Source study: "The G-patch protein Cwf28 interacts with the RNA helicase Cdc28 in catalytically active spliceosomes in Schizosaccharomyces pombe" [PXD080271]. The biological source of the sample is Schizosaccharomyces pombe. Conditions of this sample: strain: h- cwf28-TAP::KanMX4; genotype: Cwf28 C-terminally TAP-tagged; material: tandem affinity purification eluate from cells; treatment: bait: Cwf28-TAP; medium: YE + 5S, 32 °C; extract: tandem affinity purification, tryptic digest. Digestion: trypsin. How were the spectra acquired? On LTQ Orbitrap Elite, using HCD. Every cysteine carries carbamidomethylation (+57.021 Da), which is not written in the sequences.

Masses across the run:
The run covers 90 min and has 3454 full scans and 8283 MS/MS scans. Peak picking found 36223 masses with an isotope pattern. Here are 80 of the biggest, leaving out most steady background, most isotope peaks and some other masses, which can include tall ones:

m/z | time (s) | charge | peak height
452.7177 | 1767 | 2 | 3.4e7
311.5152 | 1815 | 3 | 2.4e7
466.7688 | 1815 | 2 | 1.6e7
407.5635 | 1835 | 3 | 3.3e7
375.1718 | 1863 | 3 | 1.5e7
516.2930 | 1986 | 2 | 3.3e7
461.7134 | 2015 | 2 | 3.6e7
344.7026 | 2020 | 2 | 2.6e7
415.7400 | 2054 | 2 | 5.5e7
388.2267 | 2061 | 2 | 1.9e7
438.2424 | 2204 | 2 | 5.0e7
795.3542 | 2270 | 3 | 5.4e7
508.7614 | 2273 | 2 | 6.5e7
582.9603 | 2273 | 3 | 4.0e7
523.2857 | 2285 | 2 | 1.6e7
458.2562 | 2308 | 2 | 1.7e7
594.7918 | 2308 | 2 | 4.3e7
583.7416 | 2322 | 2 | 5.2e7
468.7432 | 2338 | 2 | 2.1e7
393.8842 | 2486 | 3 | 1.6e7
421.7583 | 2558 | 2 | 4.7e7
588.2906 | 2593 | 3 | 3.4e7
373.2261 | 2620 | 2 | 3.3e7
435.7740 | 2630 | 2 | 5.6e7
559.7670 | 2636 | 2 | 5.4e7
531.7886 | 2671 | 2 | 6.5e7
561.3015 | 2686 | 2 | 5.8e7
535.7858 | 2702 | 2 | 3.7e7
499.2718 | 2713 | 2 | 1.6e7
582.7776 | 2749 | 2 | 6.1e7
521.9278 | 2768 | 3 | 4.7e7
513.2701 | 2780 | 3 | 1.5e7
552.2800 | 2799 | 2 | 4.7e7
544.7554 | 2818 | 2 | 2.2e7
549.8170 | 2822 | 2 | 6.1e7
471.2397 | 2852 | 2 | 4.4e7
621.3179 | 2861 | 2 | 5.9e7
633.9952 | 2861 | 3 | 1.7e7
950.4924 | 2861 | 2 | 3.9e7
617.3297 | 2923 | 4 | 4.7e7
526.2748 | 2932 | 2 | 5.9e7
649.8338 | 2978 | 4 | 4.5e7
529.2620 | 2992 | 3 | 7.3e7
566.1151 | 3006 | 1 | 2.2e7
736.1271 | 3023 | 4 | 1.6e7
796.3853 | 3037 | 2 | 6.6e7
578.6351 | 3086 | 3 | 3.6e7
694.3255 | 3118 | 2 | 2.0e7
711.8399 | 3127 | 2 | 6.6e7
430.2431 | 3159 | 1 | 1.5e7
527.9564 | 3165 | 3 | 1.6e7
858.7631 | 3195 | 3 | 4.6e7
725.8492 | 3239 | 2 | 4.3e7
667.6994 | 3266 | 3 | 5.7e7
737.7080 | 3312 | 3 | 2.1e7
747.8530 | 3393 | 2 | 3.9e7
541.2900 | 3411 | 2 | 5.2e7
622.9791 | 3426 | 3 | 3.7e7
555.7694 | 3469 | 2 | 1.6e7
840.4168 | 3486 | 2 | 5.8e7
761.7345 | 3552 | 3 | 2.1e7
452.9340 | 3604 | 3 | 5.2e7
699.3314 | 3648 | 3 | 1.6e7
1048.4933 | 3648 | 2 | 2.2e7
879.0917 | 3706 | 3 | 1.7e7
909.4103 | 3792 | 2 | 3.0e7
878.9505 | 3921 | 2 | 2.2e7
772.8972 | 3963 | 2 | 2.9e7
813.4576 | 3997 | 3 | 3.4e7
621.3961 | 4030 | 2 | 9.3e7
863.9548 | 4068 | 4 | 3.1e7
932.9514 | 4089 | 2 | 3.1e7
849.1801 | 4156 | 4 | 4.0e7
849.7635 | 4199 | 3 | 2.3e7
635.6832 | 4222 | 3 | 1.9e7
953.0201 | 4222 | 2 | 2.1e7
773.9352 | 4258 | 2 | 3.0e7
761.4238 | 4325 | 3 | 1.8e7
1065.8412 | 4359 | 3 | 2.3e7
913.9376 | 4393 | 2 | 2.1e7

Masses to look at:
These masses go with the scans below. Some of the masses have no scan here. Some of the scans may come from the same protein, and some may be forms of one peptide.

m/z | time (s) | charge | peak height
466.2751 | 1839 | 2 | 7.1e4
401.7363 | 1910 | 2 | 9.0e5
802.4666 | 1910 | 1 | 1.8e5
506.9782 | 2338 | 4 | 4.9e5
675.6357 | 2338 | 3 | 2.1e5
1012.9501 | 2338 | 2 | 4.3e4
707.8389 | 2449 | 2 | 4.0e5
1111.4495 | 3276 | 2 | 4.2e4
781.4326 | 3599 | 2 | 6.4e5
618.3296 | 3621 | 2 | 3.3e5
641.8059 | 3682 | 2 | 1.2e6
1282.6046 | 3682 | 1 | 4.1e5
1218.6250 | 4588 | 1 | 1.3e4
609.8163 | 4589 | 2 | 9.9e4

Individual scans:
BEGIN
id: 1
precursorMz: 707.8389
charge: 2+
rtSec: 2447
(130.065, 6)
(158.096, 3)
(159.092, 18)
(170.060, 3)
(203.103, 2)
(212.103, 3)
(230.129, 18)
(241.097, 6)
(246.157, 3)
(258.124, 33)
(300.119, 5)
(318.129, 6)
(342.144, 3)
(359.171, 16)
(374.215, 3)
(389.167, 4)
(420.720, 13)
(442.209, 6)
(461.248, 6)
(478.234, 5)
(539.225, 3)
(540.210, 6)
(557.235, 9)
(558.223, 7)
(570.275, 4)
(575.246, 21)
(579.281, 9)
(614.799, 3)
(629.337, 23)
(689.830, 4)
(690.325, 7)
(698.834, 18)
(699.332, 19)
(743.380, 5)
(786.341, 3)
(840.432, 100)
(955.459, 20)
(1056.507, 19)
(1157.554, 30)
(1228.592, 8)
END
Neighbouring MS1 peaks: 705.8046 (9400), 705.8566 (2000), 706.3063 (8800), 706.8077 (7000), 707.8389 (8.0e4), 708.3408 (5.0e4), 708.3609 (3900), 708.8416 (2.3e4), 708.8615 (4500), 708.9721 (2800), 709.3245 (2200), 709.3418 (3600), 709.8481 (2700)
Proposed peptide: WATTDPNPASQAR (99%)
From: Pre-mRNA-splicing factor cwf2 (cwf2, P87126)
Marked peaks:
- 840.432: y(8)
- 258.124: b(2)
- 1157.554: y(11)
- 629.337: y(6)
- 575.246: b(5)
- 955.459: y(9)
- 1056.507: y(10)
- 699.332: precursor-NH3++
- 230.129: a(2)
- 698.834: precursor-H2O++
- 159.092: immonium W
- 359.171: b(3)
- 420.720: y(8)++
- 557.235: b(5)-H2O
- 579.281: y(11)++
- 1228.592: y(12)
- 318.129: int(TTD)
- 442.209: b(4)-H2O
- 461.248: y(4)
- 478.234: y(9)++
- 743.380: y(7)
- 300.119: int(TTD-H2O)
- 570.275: y(11)-H2O++
- 389.167: int(ATTD)
- 786.341: b(7)
- 212.103: int(PN)
- 614.799: y(12)++
- 246.157: y(2)
- 374.215: y(3)
- 203.103: int(TT)

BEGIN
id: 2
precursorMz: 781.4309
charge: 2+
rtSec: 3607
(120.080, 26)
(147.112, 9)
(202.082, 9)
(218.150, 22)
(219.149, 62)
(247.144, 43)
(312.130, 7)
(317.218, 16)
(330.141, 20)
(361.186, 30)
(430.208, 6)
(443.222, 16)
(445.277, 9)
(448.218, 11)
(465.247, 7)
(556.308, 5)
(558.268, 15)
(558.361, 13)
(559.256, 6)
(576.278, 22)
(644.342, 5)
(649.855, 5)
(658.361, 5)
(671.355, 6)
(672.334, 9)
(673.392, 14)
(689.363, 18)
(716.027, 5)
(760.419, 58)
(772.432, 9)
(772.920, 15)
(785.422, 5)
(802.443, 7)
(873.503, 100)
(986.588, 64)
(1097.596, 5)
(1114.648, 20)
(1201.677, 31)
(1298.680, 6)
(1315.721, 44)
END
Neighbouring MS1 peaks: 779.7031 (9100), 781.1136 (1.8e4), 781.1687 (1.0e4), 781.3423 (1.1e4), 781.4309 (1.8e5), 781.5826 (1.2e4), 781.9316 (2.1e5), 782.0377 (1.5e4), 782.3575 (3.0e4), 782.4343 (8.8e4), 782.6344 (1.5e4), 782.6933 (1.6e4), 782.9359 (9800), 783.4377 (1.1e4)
Proposed peptide: FVNSQILSDLQVAK (99%)
From: Pre-mRNA-splicing factor cwf2 (cwf2, P87126)
Marked peaks:
- 873.503: y(8)
- 986.588: y(9)
- 219.149: a(2)
- 760.419: y(7)
- 1315.721: y(12)
- 247.144: b(2)
- 1201.677: y(11)
- 361.186: b(3)
- 120.080: immonium F
- 218.150: y(2)
- 576.278: b(5)
- 330.141: int(NSQ)
- 1114.648: y(10)
- 689.363: b(6)
- 443.222: int(NSQI)
- 317.218: y(3)
- 772.920: precursor-NH3++
- 558.268: b(5)-H2O
- 673.392: y(6)
- 558.361: y(5)
- 448.218: b(4)
- 445.277: y(4)
- 772.432: precursor-H2O++
- 672.334: b(6)-NH3
- 202.082: int(NS)
- 147.112: y(1)
- 802.443: b(7)
- 312.130: int(NSQ-H2O)
- 671.355: b(6)-H2O
- 430.208: b(4)-H2O
- 649.855: y(12)-NH3++
- 658.361: y(12)++
- 785.422: b(7)-NH3

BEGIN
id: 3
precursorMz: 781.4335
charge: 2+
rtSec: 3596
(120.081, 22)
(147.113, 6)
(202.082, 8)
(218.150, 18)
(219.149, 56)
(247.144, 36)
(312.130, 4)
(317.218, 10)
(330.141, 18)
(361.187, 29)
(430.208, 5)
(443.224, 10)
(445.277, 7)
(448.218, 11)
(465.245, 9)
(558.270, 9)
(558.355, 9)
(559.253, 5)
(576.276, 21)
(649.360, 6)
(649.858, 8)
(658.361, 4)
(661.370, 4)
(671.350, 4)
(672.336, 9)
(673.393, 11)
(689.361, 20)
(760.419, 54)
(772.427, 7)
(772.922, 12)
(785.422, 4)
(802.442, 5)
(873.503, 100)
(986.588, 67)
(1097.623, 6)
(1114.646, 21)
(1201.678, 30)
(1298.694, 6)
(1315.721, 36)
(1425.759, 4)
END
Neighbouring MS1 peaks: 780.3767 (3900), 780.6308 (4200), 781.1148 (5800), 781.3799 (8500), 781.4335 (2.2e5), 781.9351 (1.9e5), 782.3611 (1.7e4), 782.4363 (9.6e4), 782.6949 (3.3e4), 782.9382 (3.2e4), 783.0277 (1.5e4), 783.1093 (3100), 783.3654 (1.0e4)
The same precursor as scan 2 and at about the same time. The peaks in common include that scan's y(6), y(7), y(8), y(9), y(10), y(11), y(12) and y(12)++.
Proposed peptide: FVNSQILSDLQVAK (99%)
From: Pre-mRNA-splicing factor cwf2 (cwf2, P87126)
Marked peaks:
- 873.503: y(8)
- 986.588: y(9)
- 219.149: a(2)
- 760.419: y(7)
- 247.144: b(2)
- 1315.721: y(12)
- 1201.678: y(11)
- 361.187: b(3)
- 120.081: immonium F
- 576.276: b(5)
- 1114.646: y(10)
- 689.361: b(6)
- 330.141: int(NSQ)
- 218.150: y(2)
- 772.922: precursor-NH3++
- 448.218: b(4)
- 673.393: y(6)
- 317.218: y(3)
- 443.224: int(NSQI)
- 558.270: b(5)-H2O
- 672.336: b(6)-NH3
- 558.355: y(5)
- 649.858: y(12)-H2O++ iso1
- 202.082: int(NS)
- 445.277: y(4)
- 772.427: precursor-H2O++
- 1298.694: y(12)-NH3
- 147.113: y(1)
- 649.360: y(12)-H2O++
- 1097.623: y(10)-NH3
- 559.253: b(5)-NH3
- 802.442: b(7)
- 430.208: b(4)-H2O
- 312.130: int(NSQ-H2O)
- 671.350: b(6)-H2O
- 658.361: y(12)++
- 661.370: a(6)
- 785.422: b(7)-NH3

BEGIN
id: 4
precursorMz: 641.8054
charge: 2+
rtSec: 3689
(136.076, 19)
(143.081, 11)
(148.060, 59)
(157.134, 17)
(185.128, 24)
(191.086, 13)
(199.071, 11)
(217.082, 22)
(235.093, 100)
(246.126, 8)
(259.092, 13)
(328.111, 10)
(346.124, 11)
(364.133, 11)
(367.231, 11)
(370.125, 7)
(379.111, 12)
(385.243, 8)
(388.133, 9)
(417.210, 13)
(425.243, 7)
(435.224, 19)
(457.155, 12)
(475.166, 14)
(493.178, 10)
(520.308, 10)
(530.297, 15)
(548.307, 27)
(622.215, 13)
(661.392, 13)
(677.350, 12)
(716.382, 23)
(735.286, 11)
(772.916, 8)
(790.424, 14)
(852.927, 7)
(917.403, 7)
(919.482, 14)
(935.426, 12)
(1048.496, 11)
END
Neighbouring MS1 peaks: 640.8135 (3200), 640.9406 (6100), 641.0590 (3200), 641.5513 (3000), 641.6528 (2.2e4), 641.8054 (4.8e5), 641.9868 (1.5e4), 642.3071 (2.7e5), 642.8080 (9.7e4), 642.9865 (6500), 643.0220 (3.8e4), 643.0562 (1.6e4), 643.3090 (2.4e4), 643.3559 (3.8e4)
Proposed peptide: IAYSLLEEESE (99%)
From: Small ribosomal subunit protein eS19A (rps1901, P58234)
Marked peaks:
- 235.093: y(2)
- 148.060: y(1)
- 548.307: b(5)
- 185.128: b(2)
- 217.082: y(2)-H2O
- 136.076: immonium Y
- 435.224: b(4)
- 157.134: a(2)
- 530.297: b(5)-H2O
- 475.166: y(4)-H2O
- 919.482: b(8)
- 661.392: b(6)
- 259.092: int(EE)
- 417.210: b(4)-H2O
- 622.215: y(5)
- 935.426: y(8)
- 346.124: y(3)-H2O
- 364.133: y(3)
- 493.178: y(4)
- 388.133: int(EEE)
- 370.125: int(EEE-H2O)
- 917.403: y(8)-H2O

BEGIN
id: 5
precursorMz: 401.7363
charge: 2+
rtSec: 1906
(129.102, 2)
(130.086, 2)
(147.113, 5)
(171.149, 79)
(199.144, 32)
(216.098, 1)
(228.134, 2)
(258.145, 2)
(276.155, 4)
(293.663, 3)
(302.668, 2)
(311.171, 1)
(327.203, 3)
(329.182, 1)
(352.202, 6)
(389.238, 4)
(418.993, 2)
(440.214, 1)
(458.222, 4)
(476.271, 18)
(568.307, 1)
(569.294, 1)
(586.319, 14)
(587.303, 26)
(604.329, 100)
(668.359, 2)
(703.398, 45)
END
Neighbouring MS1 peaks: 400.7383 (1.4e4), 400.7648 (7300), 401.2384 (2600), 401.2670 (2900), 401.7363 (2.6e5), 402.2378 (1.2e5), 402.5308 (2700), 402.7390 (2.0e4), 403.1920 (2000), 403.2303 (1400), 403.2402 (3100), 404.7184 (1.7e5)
Proposed peptide: VVQSLEK (99%)
From: Small ribosomal subunit protein eS19A (rps1901, P58234) (or a close relative)
Marked peaks:
- 604.329: y(5)
- 171.149: a(2)
- 703.398: y(6)
- 199.144: b(2)
- 587.303: y(5)-NH3
- 476.271: y(4)
- 586.319: y(5)-H2O
- 352.202: y(6)++
- 147.113: y(1)
- 276.155: y(2)
- 458.222: int(QSLE)
- 389.238: y(3)
- 293.663: y(5)-H2O++
- 327.203: b(3)
- 129.102: y(1)-H2O
- 258.145: y(2)-H2O
- 228.134: int(VQ)
- 302.668: y(5)++
- 130.086: y(1)-NH3
- 329.182: int(QSL)
- 311.171: int(QSL-H2O)
- 216.098: int(QS)

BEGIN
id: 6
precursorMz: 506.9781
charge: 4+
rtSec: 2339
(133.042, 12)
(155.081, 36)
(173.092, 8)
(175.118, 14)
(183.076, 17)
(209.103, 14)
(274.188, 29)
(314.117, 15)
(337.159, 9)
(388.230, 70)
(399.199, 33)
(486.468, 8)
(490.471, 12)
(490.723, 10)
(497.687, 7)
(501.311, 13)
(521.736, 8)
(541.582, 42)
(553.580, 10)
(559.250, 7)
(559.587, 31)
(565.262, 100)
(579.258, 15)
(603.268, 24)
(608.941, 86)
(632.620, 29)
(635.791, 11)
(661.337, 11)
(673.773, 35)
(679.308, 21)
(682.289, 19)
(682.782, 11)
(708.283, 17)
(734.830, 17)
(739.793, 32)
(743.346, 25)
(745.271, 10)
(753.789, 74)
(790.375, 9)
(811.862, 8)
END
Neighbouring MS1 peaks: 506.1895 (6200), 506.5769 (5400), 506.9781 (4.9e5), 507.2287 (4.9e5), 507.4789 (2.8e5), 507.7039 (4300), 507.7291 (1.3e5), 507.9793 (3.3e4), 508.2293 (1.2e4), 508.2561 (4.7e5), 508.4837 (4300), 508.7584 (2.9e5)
Proposed peptide: EAMAHQSLDHDECLNVR (99%)
From: Pre-mRNA-splicing factor cwf2 (cwf2, P87126)
Marked peaks:
- 565.262: y(14)+++
- 608.941: y(15)+++
- 753.789: b(13)-H2O++
- 388.230: y(3)
- 541.582: y(13)+++
- 673.773: b(12)-H2O++
- 274.188: y(2)
- 632.620: y(16)+++
- 743.346: y(12)++
- 679.308: y(11)++
- 183.076: b(2)-H2O
- 734.830: y(12)-NH3++
- 579.258: y(9)++
- 314.117: b(3)-H2O
- 209.103: int(AH)
- 175.118: y(1)
- 501.311: y(4)
- 133.042: immonium C(cam)
- 682.782: b(12)++
- 635.791: y(10)++
- 661.337: y(5)
- 790.375: y(6)
- 337.159: int(AHQ)
- 173.092: a(2)
- 521.736: y(8)++
- 811.862: y(13)++

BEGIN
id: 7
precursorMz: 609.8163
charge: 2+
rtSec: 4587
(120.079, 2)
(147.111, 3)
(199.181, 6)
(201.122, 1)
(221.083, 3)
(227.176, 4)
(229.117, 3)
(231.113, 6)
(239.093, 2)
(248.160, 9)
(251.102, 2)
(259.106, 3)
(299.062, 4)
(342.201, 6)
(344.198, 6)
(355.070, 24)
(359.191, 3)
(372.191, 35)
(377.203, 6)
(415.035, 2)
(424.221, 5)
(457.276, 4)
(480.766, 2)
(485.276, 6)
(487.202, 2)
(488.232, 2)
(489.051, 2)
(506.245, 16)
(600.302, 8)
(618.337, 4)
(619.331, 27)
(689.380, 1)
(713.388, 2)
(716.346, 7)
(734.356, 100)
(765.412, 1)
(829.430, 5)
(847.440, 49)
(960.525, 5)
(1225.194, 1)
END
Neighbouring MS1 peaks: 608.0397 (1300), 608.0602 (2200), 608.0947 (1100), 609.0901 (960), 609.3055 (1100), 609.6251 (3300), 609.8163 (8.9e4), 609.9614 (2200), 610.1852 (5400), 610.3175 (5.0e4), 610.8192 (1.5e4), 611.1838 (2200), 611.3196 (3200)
Proposed peptide: (-17.03)-QFLLDLEETK (99%)
From: Pre-mRNA-splicing factor cwf2 (cwf2, P87126)
Marked peaks:
- 734.356: y(6)
- 847.440: y(7)
- 372.191: b(3)
- 619.331: y(5)
- 506.245: y(4)
- 248.160: y(2)
- 600.302: b(5)
- 716.346: y(6)-H2O
- 342.201: int(LLD)
- 344.198: a(3)
- 199.181: int(LL-CO)
- 485.276: b(4)
- 377.203: y(3)
- 231.113: a(2)
- 960.525: y(8)
- 829.430: y(7)-H2O
- 424.221: y(7)++
- 227.176: int(LL)
- 229.117: int(LD)
- 147.111: y(1)
- 359.191: y(3)-H2O
- 259.106: b(2)
- 488.232: y(4)-H2O
- 120.079: immonium F
- 713.388: b(6)
- 480.766: y(8)++
- 487.202: int(DLEE)
- 201.122: int(LD-CO)

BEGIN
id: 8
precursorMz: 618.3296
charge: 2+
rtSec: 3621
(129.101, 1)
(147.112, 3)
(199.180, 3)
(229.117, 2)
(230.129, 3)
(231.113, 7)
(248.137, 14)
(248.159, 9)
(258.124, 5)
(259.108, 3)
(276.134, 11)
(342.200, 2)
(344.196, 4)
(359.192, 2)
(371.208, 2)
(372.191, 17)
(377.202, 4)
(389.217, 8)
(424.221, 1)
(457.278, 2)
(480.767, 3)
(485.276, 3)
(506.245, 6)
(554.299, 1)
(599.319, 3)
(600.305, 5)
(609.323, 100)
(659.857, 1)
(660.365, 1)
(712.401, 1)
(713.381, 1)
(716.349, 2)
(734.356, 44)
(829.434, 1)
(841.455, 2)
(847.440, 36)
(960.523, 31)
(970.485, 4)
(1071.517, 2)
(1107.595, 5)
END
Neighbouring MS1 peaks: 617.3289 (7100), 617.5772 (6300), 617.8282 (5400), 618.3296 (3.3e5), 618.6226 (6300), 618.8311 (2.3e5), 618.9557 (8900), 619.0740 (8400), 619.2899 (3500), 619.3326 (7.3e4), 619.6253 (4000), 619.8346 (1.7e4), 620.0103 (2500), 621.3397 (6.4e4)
Compared with scan 7, this peptide measures about 17.03 Da heavier. Recurring here: scan 7's y(2), y(3), y(4), y(6), y(7), y(7)++, y(8) and y(8)++. Shifted by that mass: scan 7's b(2) to 276.134, b(3) to 389.217.
Proposed peptide: QFLLDLEETK (99%)
From: Pre-mRNA-splicing factor cwf2 (cwf2, P87126)
Marked peaks:
- 609.323: precursor-H2O++
- 734.356: y(6)
- 847.440: y(7)
- 960.523: y(8)
- 372.191: b(3)-NH3
- 248.137: a(2)
- 276.134: b(2)
- 248.159: y(2)
- 389.217: b(3)
- 506.245: y(4)
- 600.305: b(5)-NH3
- 258.124: b(2)-H2O
- 1107.595: y(9)
- 970.485: b(8)-H2O
- 377.202: y(3)
- 599.319: b(5)-H2O
- 485.276: b(4)-NH3
- 147.112: y(1)
- 480.767: y(8)++
- 259.108: b(2)-NH3
- 371.208: b(3)-H2O
- 342.200: int(LLD)
- 359.192: y(3)-H2O
- 229.117: int(LD)
- 716.349: y(6)-H2O
- 554.299: y(9)++
- 129.101: y(1)-H2O
- 424.221: y(7)++
- 829.434: y(7)-H2O
- 713.381: b(6)-NH3
- 712.401: b(6)-H2O

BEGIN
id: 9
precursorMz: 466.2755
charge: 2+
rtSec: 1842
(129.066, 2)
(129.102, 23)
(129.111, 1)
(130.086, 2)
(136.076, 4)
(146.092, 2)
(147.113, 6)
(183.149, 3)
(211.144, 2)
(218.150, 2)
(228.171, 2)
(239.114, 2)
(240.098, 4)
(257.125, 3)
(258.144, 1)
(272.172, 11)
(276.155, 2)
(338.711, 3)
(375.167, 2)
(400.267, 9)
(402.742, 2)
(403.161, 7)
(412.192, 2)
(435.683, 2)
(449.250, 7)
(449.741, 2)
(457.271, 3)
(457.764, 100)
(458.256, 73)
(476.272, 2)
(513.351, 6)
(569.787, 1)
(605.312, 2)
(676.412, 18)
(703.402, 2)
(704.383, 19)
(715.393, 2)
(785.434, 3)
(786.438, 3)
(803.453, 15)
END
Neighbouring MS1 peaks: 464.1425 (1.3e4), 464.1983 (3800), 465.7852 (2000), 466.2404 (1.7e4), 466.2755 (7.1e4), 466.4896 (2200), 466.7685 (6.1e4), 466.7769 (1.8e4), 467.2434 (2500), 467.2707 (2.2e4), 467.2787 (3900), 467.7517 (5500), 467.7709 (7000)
Compared with scan 5, the neutral mass is about 129.08 Da heavier. Shared peaks include scan 5's y(1), y(2) and y(4).
Proposed peptide: KVVQ(+0.98)SLEK (99%)
From: Small ribosomal subunit protein eS19A (rps1901, P58234) (or a close relative)
Marked peaks:
- 457.764: precursor-NH3++
- 458.256: y(4)-H2O
- 129.102: y(1)-H2O
- 704.383: y(6)
- 803.453: y(7)
- 147.113: y(1)
- 457.271: precursor-H2O++
- 785.434: b(7)
- 605.312: y(5)
- 228.171: b(2)
- 476.272: y(4)
- 130.086: y(1)-NH3
- 211.144: b(2)-NH3
- 276.155: y(2)
- 258.144: y(2)-H2O

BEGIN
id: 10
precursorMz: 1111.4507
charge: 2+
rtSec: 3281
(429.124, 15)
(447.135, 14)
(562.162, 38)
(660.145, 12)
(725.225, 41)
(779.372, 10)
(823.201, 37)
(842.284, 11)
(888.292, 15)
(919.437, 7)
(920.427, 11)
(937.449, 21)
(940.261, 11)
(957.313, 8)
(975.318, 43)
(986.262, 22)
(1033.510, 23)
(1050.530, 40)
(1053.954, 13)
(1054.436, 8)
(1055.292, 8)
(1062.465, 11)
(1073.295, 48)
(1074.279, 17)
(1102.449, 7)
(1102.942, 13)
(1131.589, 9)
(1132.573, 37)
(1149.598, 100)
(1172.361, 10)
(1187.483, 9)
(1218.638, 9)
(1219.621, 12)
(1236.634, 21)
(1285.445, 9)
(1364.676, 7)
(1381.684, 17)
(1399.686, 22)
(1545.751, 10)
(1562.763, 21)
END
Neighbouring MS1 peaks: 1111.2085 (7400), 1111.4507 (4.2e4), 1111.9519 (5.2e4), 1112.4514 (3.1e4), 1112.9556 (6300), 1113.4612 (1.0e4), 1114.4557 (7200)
Proposed peptide: QAVHTNQSALVSYYDS(+79.97)DED (80%)
From: Pre-mRNA-splicing factor cwf2 (cwf2, P87126), if the peptide is right
Marked peaks:
- 1149.598: b(11)
- 1073.295: y(8)
- 975.318: y(8)-H3PO4
- 725.225: y(6)-H3PO4
- 1050.530: b(10)
- 562.162: y(5)-H3PO4
- 1132.573: b(11)-NH3
- 823.201: y(6)
- 1033.510: b(10)-NH3
- 1399.686: b(13)
- 986.262: y(7)
- 1236.634: b(12)
- 1562.763: b(14)
- 937.449: b(9)
- 1381.684: b(13)-H2O
- 888.292: y(7)-H3PO4
- 447.135: y(4)-H3PO4
- 1102.942: precursor-NH3++
- 660.145: y(5)
- 920.427: b(9)-NH3
- 1062.465: precursor-H3PO4++
- 779.372: b(7)
- 1172.361: y(9)
- 1285.445: y(10)
- 1187.483: y(10)-H3PO4
- 1131.589: b(11)-H2O
- 1055.292: y(8)-H2O
- 1102.449: precursor-H2O++
- 919.437: b(9)-H2O

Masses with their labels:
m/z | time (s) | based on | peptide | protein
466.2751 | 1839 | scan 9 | KVVQ(+0.98)SLEK | rps1901 (or a close relative)
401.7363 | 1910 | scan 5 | VVQSLEK | rps1901 (or a close relative)
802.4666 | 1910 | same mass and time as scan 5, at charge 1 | VVQSLEK | rps1901 (or a close relative)
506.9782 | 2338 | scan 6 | EAMAHQSLDHDECLNVR | cwf2
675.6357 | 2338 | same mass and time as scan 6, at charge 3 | EAMAHQSLDHDECLNVR | cwf2
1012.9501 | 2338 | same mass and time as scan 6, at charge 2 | EAMAHQSLDHDECLNVR | cwf2
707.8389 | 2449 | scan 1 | WATTDPNPASQAR | cwf2
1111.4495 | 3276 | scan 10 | QAVHTNQSALVSYYDS(+79.97)DED (uncertain) | cwf2, if the peptide is right
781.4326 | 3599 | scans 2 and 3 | FVNSQILSDLQVAK | cwf2
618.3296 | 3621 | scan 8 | QFLLDLEETK | cwf2
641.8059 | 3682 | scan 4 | IAYSLLEEESE | rps1901
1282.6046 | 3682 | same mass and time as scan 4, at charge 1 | IAYSLLEEESE | rps1901
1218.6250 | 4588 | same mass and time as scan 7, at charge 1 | (-17.03)-QFLLDLEETK | cwf2
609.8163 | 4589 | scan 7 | (-17.03)-QFLLDLEETK | cwf2

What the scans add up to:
- Scans 1, 2, 3, 6, 7 and 8: 4 peptides of Pre-mRNA-splicing factor cwf2 (cwf2, P87126). These scans cover residues 228-257, 277-286 and 356-369 of its 388 residues. Scan 10 may belong here too.
- Scans 4, 5 and 9: 3 peptides of Small ribosomal subunit protein eS19A (rps1901, P58234). These scans cover residues 102-109 and 134-144 of its 144 residues. 2 of the peptides could also come from a close relative.